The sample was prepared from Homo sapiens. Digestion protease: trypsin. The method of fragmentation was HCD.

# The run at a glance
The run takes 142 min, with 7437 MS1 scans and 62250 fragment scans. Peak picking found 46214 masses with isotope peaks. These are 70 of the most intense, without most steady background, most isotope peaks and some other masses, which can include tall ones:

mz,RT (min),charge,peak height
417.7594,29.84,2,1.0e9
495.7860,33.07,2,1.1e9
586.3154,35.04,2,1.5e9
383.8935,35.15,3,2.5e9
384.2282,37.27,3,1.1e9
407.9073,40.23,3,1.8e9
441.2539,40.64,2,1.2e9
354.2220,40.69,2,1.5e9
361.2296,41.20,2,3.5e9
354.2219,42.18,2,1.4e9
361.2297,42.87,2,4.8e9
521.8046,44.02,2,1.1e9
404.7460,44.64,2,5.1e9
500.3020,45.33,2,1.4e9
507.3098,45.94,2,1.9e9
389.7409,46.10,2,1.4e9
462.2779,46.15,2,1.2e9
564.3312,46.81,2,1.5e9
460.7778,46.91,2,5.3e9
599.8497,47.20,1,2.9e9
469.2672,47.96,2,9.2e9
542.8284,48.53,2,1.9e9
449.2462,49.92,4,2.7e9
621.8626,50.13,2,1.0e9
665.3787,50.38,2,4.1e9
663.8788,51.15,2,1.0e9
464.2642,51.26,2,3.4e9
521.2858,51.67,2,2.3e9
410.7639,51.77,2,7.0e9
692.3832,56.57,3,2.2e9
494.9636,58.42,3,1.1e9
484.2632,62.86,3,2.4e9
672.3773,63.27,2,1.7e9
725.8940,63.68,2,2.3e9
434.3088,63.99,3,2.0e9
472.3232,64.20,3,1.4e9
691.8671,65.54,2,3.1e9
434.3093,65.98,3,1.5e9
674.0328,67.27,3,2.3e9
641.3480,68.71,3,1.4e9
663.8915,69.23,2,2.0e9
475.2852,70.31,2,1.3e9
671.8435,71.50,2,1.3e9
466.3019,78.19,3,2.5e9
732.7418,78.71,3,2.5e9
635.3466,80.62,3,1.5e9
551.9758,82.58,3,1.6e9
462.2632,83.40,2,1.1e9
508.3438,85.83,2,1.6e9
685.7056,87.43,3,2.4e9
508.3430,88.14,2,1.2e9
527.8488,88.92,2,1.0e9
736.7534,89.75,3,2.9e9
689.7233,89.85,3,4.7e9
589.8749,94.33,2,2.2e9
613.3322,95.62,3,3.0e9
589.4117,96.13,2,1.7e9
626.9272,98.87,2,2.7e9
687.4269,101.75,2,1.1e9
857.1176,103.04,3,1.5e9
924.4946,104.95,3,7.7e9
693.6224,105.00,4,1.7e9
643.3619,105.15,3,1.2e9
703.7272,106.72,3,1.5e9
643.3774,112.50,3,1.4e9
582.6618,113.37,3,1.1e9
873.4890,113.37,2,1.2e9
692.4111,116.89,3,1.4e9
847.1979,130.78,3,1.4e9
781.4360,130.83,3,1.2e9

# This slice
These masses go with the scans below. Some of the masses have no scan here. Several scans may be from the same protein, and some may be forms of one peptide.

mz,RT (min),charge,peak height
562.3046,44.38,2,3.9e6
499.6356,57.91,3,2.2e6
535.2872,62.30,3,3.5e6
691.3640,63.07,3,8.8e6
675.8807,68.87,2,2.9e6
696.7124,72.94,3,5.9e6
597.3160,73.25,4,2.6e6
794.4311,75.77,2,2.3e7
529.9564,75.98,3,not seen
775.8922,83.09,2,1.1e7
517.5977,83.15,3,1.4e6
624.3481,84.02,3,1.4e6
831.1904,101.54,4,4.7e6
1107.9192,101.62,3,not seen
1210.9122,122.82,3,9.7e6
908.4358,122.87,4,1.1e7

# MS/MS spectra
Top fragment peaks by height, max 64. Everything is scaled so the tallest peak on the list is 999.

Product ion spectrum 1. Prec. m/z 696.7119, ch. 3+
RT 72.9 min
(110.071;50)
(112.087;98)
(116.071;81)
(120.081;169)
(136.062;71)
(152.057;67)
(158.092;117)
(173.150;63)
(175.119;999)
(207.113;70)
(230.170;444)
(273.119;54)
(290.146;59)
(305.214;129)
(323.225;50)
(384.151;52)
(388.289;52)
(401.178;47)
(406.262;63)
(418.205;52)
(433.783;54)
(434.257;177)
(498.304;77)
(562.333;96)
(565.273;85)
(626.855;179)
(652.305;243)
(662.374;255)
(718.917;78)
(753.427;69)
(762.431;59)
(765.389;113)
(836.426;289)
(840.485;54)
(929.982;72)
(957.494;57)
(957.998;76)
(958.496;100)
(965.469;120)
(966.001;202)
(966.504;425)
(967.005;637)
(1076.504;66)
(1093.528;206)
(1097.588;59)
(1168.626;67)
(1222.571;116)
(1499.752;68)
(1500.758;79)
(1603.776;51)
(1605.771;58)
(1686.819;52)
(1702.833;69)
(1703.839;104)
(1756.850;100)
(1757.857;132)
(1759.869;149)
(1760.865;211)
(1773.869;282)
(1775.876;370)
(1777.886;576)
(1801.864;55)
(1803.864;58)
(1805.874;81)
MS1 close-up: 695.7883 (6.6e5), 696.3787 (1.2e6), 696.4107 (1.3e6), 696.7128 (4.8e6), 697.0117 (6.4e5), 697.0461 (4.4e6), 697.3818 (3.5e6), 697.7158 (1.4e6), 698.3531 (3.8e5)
Call: [TMTpro]-EK[TMTpro]EQEAISFQDR (prob. 0.99)
Labelled peaks:
mz,ion
175.119,y1
290.146,y2
418.205,y3
565.273,y4
652.305,y5
765.389,y6
836.426,y7
965.469,y8
1093.528,y9
1222.571,y10
434.257,b1
433.783,b2++
498.304,b3++
562.333,b4++
626.855,b5++
662.374,b6++
718.917,b7++
762.431,b8++
158.092,y1-NH3
273.119,y2-NH3
401.178,y3-NH3
1076.504,y9-NH3
753.427,b8-H2O++
406.262,a1
112.087,immonium R-NH3
120.081,immonium F
305.214,tag ion

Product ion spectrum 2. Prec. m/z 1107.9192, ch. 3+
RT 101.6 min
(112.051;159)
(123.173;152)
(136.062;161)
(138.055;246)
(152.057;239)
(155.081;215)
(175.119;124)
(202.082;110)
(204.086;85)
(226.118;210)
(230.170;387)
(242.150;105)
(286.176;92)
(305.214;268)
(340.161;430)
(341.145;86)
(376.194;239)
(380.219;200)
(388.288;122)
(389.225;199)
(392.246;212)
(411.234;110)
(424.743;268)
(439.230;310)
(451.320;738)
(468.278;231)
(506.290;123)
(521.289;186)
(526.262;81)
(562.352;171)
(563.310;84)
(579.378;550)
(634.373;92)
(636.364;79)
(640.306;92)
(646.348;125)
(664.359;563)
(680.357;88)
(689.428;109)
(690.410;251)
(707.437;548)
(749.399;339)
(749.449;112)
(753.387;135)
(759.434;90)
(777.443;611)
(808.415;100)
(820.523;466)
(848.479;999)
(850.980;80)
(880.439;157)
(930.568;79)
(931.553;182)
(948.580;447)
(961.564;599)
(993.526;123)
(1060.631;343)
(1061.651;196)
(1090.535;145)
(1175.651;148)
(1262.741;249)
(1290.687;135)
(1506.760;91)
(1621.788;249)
Call: [TMTpro]-SNGTIALVDDSEDPGANVSNIQLQQK[TMTpro] (prob. 0.99)
Labelled peaks:
mz,ion
451.320,y1
579.378,y2
707.437,y3
820.523,y4
948.580,y5
1262.741,y8
850.980,y13++
392.246,b1
506.290,b2
563.310,b3
664.359,b4
777.443,b5
848.479,b6
961.564,b7
1060.631,b8
1175.651,b9
1290.687,b10
1506.760,b12
1621.788,b13
562.352,y2-NH3
689.428,y3-H2O
690.410,y3-NH3
931.553,y5-NH3
646.348,b4-H2O
759.434,b5-H2O
636.364,a4
749.449,a5
155.081,internal PG
202.082,internal SN
226.118,internal PGA
242.150,internal IQ
286.176,internal TIA
340.161,internal PGAN
341.145,internal DPGA
439.230,internal PGANV
526.262,internal PGANVS
305.214,tag ion

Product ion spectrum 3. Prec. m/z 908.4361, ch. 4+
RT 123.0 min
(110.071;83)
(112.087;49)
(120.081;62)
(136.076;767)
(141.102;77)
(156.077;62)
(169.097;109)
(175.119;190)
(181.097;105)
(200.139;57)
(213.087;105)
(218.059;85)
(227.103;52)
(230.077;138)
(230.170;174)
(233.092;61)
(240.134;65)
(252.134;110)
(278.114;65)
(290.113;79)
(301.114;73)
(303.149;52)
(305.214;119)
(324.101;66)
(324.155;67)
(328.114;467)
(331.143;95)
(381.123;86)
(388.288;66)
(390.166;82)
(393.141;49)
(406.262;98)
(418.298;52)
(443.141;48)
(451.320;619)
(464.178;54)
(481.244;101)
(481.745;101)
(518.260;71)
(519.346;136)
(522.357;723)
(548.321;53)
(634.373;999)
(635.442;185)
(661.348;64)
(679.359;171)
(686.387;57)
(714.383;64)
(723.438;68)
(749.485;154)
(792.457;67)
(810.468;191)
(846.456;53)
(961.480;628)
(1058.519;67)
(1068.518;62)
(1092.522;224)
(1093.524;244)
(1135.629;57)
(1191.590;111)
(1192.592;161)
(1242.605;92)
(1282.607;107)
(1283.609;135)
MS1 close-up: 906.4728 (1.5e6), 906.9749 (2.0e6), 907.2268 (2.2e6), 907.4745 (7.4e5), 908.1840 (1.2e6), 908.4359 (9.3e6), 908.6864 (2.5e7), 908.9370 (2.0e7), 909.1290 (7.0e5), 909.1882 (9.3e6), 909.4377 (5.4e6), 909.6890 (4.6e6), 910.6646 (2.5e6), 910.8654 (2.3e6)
Call: [TMTpro]-TLDPDDMVYC[Carbamidomethyl]GIYDNALDNDNYNLAK[TMTpro] (prob. 0.90)
Labelled peaks:
mz,ion
451.320,y1
522.357,y2
635.442,y3
749.485,y4
406.262,b1
519.346,b2
634.373,b3
846.456,b5
961.480,b6
1092.522,b7
1191.590,b8
213.087,internal DP
218.059,internal C[Carbamidomethyl]G
230.077,internal DN
278.114,internal NY
301.114,internal DNA
324.101,internal YC[Carbamidomethyl]
328.114,internal DPD
331.143,internal C[Carbamidomethyl]GI
381.123,internal YC[Carbamidomethyl]G
393.141,internal YDN
443.141,internal DPDD
464.178,internal YDNA
136.076,immonium Y
305.214,tag ion
1093.524,b7 isotope
1192.592,b8 isotope

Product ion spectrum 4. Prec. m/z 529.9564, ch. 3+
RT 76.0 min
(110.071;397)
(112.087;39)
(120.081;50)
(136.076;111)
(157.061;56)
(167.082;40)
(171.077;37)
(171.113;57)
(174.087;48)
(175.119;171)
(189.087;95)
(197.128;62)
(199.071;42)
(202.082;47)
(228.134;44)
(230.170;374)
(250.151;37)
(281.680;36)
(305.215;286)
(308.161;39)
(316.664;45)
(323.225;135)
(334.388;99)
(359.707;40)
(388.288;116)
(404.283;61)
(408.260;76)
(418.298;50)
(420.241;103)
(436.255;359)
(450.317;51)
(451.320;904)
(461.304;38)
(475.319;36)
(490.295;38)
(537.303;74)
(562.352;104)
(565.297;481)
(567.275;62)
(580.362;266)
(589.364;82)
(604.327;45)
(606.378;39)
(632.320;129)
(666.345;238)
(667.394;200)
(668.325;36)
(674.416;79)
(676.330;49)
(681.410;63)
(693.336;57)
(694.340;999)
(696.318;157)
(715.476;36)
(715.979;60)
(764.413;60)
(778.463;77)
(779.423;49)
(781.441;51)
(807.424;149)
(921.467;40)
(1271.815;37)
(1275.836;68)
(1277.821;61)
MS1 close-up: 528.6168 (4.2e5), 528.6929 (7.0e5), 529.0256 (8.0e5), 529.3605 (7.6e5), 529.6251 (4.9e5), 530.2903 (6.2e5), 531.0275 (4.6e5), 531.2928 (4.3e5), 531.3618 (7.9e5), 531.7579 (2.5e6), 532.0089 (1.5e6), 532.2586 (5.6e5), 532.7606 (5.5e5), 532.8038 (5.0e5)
Call: [TMTpro]-MEELNSEK[TMTpro] (prob. 0.99)
Labelled peaks:
mz,ion
451.320,y1
580.362,y2
667.394,y3
781.441,y4
436.255,b1
565.297,b2
694.340,b3
807.424,b4
921.467,b5
562.352,y2-H2O
281.680,y2-H2O++
764.413,y4-NH3
676.330,b3-H2O
408.260,a1
537.303,a2
666.345,a3
174.087,internal NS-CO
202.082,internal NS
228.134,internal LN
305.215,tag ion

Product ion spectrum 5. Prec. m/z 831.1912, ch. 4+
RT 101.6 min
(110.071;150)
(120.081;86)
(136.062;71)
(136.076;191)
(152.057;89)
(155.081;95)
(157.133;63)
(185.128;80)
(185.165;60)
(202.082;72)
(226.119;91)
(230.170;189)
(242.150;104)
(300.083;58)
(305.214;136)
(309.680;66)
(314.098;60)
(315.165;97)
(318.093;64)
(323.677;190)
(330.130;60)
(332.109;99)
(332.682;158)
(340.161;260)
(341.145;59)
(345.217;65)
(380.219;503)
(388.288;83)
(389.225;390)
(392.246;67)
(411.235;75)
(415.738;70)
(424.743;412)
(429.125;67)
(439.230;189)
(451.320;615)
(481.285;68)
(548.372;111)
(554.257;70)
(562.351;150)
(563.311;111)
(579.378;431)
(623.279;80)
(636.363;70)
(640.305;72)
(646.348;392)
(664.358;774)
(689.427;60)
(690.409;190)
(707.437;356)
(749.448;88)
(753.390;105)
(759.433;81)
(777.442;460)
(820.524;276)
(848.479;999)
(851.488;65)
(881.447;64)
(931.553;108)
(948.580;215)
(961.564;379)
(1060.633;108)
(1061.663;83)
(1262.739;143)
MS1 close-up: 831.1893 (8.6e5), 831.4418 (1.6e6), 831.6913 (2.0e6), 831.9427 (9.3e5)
Same neutral mass as scan 2, in a different charge state and at about the same time. The peaks in common include that scan's b7, b8, y1, y2, y3, y4, y5 and y8.
Call: [TMTpro]-SNGTIALVDDSEDPGANVSNIQLQQK[TMTpro] (prob. 0.99)
Labelled peaks:
mz,ion
451.320,y1
579.378,y2
707.437,y3
820.524,y4
948.580,y5
1061.663,y6
1262.739,y8
392.246,b1
563.311,b3
664.358,b4
777.442,b5
848.479,b6
961.564,b7
1060.633,b8
562.351,y2-NH3
689.427,y3-H2O
690.409,y3-NH3
931.553,y5-NH3
646.348,b4-H2O
759.433,b5-H2O
636.363,a4
749.448,a5
155.081,internal PG
157.133,internal IA-CO
185.128,internal IA
202.082,internal SN
226.119,internal PGA
242.150,internal IQ
300.083,internal DDS-H2O
314.098,internal DSE-H2O
315.165,internal SNI
318.093,internal DDS
330.130,internal VDD
332.109,internal DSE
340.161,internal PGAN
341.145,internal DPGA
439.230,internal PGANV
305.214,tag ion

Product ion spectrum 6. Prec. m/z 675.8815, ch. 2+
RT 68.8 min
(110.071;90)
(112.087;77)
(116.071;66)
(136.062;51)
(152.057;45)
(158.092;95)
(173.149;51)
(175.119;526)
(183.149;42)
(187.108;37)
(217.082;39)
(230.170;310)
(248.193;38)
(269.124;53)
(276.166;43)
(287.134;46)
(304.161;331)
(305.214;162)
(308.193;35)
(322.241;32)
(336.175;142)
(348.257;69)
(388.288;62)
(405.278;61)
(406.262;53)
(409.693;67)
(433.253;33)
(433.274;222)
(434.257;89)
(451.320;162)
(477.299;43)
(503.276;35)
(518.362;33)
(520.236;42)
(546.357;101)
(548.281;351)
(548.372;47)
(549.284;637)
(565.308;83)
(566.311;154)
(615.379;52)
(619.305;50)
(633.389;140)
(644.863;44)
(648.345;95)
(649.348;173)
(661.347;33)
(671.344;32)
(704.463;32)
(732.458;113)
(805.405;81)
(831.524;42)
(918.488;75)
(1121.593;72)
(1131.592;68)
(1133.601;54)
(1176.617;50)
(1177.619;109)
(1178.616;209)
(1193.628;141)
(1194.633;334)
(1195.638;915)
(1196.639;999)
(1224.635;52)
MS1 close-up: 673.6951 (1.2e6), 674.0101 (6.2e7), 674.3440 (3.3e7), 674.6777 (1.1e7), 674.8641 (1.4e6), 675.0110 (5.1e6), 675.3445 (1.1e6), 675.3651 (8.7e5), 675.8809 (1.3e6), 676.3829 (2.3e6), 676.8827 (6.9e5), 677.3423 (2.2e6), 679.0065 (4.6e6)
Call: [TMTpro]-QISVVSEER (prob. 0.99)
Labelled peaks:
mz,ion
175.119,y1
304.161,y2
520.236,y4
619.305,y5
805.405,y7
918.488,y8
433.274,b1
546.357,b2
633.389,b3
732.458,b4
831.524,b5
158.092,y1-NH3
287.134,y2-NH3
615.379,b3-H2O
405.278,a1
518.362,a2
704.463,a4
112.087,immonium R-NH3
305.214,tag ion

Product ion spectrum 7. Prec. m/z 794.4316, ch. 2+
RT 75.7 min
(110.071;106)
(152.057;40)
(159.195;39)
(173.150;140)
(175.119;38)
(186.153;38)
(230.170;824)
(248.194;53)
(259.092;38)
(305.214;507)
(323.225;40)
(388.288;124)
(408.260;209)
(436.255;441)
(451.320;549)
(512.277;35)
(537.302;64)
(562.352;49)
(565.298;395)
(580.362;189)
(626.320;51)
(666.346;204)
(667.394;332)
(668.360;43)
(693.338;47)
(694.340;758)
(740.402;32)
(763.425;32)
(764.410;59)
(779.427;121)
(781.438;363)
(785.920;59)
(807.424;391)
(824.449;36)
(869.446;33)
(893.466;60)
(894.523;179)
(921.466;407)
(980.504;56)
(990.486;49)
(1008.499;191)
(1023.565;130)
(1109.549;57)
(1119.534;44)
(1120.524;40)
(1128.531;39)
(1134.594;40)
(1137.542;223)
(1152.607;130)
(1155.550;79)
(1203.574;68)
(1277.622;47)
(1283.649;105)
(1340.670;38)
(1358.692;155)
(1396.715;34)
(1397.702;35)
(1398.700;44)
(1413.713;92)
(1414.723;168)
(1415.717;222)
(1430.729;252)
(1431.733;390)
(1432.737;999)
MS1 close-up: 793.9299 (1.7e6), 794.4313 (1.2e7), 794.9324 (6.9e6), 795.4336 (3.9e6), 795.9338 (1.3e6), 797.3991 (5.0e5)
Same neutral mass as scan 4, in a different charge state and at about the same time. Shared peaks include that scan's b2, b3, b4, b5, y1, y2, y3 and y4.
Call: [TMTpro]-MEELNSEK[TMTpro] (prob. 0.99)
Labelled peaks:
mz,ion
451.320,y1
580.362,y2
667.394,y3
781.438,y4
894.523,y5
1023.565,y6
1152.607,y7
436.255,b1
565.298,b2
694.340,b3
807.424,b4
921.466,b5
1008.499,b6
1137.542,b7
562.352,y2-H2O
763.425,y4-H2O
764.410,y4-NH3
1134.594,y7-H2O
990.486,b6-H2O
1119.534,b7-H2O
1120.524,b7-NH3
408.260,a1
537.302,a2
666.346,a3
779.427,a4
893.466,a5
980.504,a6
1109.549,a7
785.920,precursor-NH3++
259.092,internal EE
305.214,tag ion

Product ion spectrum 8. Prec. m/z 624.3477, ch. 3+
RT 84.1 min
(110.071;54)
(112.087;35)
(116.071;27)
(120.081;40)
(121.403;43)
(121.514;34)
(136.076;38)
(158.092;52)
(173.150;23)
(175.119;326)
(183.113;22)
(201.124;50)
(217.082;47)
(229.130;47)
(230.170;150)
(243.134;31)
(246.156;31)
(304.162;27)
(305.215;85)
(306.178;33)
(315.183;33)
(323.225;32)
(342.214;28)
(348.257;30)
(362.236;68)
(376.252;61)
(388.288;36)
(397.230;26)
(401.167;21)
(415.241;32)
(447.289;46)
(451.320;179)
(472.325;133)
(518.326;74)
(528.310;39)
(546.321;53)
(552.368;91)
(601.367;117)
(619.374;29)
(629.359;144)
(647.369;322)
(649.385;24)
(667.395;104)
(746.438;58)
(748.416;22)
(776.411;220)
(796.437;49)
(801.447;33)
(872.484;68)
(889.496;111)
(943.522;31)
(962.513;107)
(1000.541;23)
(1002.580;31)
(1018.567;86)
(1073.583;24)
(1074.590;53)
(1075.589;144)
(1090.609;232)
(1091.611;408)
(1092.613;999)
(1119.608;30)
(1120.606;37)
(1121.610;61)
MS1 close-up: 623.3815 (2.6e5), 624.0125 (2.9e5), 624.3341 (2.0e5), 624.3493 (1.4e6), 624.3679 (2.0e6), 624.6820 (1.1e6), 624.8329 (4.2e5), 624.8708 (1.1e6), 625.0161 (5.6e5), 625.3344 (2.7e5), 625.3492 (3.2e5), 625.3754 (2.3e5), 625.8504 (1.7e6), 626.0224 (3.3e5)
Call: [TMTpro]-GPSTVTDLEDTK[TMTpro] (prob. 0.99)
Labelled peaks:
mz,ion
451.320,y1
552.368,y2
667.395,y3
796.437,y4
362.236,b1
546.321,b3
647.369,b4
746.438,b5
962.513,b7
1075.589,b8
649.385,y3-H2O
528.310,b3-H2O
629.359,b4-H2O
518.326,a3
619.374,a4
305.215,tag ion
Likely also present: [TMTpro]-AAAEELLAR/2 at m/z 624.37, with y1 175.119, y2 246.156, b2 447.289, y4 472.325, y5 601.367, b5 776.411, y7 801.447, y8 872.484, b6 889.496, b7 1002.580

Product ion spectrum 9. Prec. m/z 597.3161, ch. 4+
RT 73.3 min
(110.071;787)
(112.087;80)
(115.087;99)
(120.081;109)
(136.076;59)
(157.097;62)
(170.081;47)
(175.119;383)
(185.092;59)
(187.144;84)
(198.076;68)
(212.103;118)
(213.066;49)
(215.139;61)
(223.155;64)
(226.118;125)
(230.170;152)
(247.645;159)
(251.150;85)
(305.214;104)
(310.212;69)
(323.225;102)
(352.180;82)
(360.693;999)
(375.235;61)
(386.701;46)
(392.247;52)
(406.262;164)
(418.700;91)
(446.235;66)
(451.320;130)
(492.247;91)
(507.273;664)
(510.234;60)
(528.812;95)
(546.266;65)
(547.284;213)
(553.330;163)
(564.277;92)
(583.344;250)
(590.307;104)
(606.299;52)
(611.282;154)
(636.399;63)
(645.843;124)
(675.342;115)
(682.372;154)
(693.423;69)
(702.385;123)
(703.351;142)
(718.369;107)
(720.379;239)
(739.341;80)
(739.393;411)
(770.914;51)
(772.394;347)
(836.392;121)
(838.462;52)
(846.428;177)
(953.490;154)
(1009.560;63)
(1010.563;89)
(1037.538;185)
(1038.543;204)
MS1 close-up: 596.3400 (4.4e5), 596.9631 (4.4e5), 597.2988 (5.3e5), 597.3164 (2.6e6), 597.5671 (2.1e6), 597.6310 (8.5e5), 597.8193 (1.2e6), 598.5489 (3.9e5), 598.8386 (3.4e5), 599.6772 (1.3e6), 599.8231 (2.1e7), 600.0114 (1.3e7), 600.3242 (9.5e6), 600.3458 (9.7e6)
Call: [TMTpro]-SDPNQHLTIIQDPEYRR (prob. 0.99)
Labelled peaks:
mz,ion
175.119,y1
247.645,y3++
720.379,y5
360.693,y5++
645.843,y10++
702.385,y11++
770.914,y12++
392.247,b1
507.273,b2
718.369,b4
846.428,b5
492.247,b6++
606.299,y4-NH3
703.351,y5-NH3
352.180,y5-NH3++
590.307,b8-H2O++
187.144,internal LT-CO
212.103,internal PN
215.139,internal LT
223.155,internal HL-CO
251.150,internal HL
546.266,internal PEYR
110.071,immonium H
112.087,immonium R-NH3
136.076,immonium Y
305.214,tag ion
Likely also present: [TMTpro]-TFEGVDPQTTSM[Oxidation]R/3 at m/z 596.96, with y4 510.234, b2 553.330, y5 611.282, b3 682.372, y6 739.341, b4 739.393, y7 836.392, b5 838.462, b6 953.490

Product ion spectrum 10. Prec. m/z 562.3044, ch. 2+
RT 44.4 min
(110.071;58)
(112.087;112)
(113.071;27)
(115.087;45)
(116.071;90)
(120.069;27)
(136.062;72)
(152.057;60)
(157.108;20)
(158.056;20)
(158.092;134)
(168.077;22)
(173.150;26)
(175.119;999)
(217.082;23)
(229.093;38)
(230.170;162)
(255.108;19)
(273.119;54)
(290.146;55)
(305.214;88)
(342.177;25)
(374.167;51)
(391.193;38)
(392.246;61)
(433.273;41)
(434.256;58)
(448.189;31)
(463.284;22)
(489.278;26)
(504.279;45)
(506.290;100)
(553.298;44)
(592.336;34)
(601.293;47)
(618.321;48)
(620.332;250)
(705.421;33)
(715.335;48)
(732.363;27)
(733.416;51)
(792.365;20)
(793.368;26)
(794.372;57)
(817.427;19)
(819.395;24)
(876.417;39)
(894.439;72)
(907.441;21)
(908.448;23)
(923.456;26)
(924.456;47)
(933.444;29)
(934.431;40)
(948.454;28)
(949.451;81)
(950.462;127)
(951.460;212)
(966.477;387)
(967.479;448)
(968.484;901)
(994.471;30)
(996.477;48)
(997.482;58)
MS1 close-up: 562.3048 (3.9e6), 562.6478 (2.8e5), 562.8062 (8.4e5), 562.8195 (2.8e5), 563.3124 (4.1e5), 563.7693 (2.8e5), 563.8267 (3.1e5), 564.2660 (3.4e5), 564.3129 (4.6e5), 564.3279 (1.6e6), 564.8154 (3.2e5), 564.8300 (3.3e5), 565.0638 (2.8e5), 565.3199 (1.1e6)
Call: [TMTpro]-SNNLTDR (prob. 0.99)
Labelled peaks:
mz,ion
175.119,y1
290.146,y2
391.193,y3
504.279,y4
618.321,y5
732.363,y6
392.246,b1
506.290,b2
620.332,b3
733.416,b4
157.108,y1-H2O
158.092,y1-NH3
273.119,y2-NH3
374.167,y3-NH3
601.293,y5-NH3
715.335,y6-NH3
592.336,a3
705.421,a4
553.298,precursor-H2O++
342.177,internal NNL
112.087,immonium R-NH3
305.214,tag ion

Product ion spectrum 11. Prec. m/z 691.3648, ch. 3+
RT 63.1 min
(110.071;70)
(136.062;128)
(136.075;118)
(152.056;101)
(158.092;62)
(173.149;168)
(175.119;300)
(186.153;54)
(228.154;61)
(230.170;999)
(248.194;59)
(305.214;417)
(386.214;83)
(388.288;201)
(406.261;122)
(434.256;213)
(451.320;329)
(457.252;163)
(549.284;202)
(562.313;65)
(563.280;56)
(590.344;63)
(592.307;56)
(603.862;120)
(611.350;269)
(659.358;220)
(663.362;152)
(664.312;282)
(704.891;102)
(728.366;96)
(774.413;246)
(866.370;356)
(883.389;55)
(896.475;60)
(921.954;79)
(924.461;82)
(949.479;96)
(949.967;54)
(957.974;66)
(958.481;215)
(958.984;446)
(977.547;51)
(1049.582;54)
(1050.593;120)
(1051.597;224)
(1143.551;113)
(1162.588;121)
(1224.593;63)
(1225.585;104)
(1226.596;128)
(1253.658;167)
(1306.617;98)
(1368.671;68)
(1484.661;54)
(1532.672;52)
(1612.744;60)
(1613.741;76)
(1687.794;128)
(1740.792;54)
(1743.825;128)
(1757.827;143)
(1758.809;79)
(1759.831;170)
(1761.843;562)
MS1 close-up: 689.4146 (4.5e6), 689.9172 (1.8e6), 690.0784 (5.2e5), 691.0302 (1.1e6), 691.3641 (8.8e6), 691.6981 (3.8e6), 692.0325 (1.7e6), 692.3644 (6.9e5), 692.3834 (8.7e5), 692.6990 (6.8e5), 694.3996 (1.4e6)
Call: [TMTpro]-EDDSDK[TMTpro]YC[Carbamidomethyl]K[TMTpro] (prob. 0.99)
Labelled peaks:
mz,ion
451.320,y1
611.350,y2
774.413,y3
603.862,y4++
704.891,y6++
434.256,b1
549.284,b2
664.312,b3
866.370,b5
406.261,a1
136.075,immonium Y
305.214,tag ion

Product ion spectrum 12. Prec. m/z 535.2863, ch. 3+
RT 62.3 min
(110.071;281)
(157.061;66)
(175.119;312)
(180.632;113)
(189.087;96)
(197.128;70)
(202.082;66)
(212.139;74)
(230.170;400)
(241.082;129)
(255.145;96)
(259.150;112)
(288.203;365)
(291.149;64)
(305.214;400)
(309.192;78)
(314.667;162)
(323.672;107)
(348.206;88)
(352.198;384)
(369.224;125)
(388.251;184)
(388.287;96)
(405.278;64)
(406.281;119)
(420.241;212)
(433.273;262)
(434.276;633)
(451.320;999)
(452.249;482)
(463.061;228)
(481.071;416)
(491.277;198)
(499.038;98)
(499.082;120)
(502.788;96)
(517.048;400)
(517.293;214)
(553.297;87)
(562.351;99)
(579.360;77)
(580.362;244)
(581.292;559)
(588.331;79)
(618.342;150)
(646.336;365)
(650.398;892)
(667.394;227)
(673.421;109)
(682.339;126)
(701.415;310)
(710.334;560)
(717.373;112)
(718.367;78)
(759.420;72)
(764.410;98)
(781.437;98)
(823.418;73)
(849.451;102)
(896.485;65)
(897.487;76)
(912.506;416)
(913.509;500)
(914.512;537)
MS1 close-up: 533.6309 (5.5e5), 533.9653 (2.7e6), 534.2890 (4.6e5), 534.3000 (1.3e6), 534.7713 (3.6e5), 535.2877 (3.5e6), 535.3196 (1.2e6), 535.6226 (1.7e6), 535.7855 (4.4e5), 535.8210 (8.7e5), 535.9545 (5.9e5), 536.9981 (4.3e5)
Compared with scan 7, the neutral mass is about 15.99 Da heavier. Shared peaks include scan 7's y1, y2, y3 and y4. Shifted by that mass: that scan's b1 to 452.249, b2 to 581.292, b3 to 710.334, b4 to 823.418.
Call: [TMTpro]-M[Oxidation]EELNSEK[TMTpro] (prob. 0.99)
Labelled peaks:
mz,ion
451.320,y1
580.362,y2
667.394,y3
781.437,y4
452.249,b1
581.292,b2
710.334,b3
823.418,b4
562.351,y2-H2O
764.410,y4-NH3
517.293,b2-CH4SO
646.336,b3-CH4SO
759.420,b4-CH4SO
553.297,a2
682.339,a3
305.214,tag ion

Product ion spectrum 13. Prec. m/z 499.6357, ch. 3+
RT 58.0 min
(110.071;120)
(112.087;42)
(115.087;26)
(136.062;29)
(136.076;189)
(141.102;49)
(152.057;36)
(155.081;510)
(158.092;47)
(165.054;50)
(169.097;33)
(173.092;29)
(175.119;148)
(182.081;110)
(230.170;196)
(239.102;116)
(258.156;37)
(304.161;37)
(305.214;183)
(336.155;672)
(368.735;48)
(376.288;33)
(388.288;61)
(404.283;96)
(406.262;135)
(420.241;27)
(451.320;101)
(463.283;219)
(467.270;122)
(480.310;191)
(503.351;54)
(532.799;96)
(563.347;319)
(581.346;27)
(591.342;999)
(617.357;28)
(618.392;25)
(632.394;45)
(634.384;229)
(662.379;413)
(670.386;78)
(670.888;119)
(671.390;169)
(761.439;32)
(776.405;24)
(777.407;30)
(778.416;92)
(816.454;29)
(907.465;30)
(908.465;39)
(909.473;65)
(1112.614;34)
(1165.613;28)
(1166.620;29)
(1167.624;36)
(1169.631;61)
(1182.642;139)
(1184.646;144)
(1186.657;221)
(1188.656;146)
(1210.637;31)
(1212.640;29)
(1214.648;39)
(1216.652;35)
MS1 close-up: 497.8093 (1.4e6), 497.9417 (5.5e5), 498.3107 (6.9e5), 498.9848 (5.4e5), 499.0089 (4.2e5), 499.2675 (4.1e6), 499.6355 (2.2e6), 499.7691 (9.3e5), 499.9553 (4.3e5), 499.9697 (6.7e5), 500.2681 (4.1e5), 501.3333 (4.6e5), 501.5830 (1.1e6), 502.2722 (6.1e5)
Call: [TMTpro]-VVEEERK[TMTpro] (prob. 0.90)
Labelled peaks:
mz,ion
451.320,y1
368.735,y3++
404.283,b1
503.351,b2
632.394,b3
761.439,b4
376.288,a1
112.087,immonium R-NH3
305.214,tag ion

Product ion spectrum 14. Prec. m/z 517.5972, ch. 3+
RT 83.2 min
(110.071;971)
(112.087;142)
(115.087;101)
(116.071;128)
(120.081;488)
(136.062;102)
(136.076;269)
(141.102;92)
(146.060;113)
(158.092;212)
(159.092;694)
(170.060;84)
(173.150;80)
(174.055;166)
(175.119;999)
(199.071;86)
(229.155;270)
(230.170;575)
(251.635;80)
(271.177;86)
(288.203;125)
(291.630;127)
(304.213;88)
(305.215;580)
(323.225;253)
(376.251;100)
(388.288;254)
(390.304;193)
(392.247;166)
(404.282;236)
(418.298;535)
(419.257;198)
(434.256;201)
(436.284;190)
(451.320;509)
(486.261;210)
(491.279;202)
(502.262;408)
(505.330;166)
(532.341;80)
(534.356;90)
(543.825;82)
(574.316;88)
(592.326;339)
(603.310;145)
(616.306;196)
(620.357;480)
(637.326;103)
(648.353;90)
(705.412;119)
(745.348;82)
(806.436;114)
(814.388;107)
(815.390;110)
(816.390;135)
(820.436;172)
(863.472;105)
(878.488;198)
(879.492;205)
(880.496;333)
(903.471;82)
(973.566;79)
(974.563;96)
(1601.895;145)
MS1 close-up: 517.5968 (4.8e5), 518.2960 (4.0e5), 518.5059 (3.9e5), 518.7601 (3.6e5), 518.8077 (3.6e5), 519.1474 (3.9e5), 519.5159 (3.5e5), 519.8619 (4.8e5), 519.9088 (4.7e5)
Call: [TMTpro]-SLDWENPTER (prob. 0.99)
Labelled peaks:
mz,ion
175.119,y1
502.262,y4
251.635,y4++
616.306,y5
745.348,y6
392.247,b1
505.330,b2
620.357,b3
806.436,b4
158.092,y1-NH3
112.087,immonium R-NH3
159.092,immonium W
305.215,tag ion

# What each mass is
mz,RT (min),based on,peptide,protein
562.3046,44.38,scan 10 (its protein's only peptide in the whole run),[TMTpro]-SNNLTDR,CARM1 (rests on one peptide)
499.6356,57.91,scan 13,[TMTpro]-VVEEERK[TMTpro],CCDC91
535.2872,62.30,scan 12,[TMTpro]-M[Oxidation]EELNSEK[TMTpro],AGL
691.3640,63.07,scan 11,[TMTpro]-EDDSDK[TMTpro]YC[Carbamidomethyl]K[TMTpro],AGL
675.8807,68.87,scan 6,[TMTpro]-QISVVSEER,AGL
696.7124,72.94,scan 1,[TMTpro]-EK[TMTpro]EQEAISFQDR,CCDC91
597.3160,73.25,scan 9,[TMTpro]-SDPNQHLTIIQDPEYRR,AGL
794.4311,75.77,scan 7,[TMTpro]-MEELNSEK[TMTpro],AGL
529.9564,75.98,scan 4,[TMTpro]-MEELNSEK[TMTpro],AGL
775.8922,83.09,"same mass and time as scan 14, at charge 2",[TMTpro]-SLDWENPTER,AGL
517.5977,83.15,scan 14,[TMTpro]-SLDWENPTER,AGL
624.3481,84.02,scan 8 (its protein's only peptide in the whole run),[TMTpro]-GPSTVTDLEDTK[TMTpro],AP2A2 (rests on one peptide)
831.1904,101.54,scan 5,[TMTpro]-SNGTIALVDDSEDPGANVSNIQLQQK[TMTpro],CCDC91
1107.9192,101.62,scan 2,[TMTpro]-SNGTIALVDDSEDPGANVSNIQLQQK[TMTpro],CCDC91
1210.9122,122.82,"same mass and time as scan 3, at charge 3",[TMTpro]-TLDPDDMVYC[Carbamidomethyl]GIYDNALDNDNYNLAK[TMTpro],AGL
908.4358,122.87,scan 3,[TMTpro]-TLDPDDMVYC[Carbamidomethyl]GIYDNALDNDNYNLAK[TMTpro],AGL

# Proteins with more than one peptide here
- Scans 1, 2, 5 and 13: 3 peptides of Coiled-coil domain-containing protein 91 (CCDC91, Q7Z6B0). These scans cover residues 112-137, 176-187 and 321-327 of its 441 residues.
- Scans 3, 4, 6, 7, 9, 11, 12 and 14: 6 peptides of Glycogen debranching enzyme (AGL, P35573). These scans cover residues 64-82, 327-343, 378-385, 667-675 and 1416-1441 of its 1532 residues.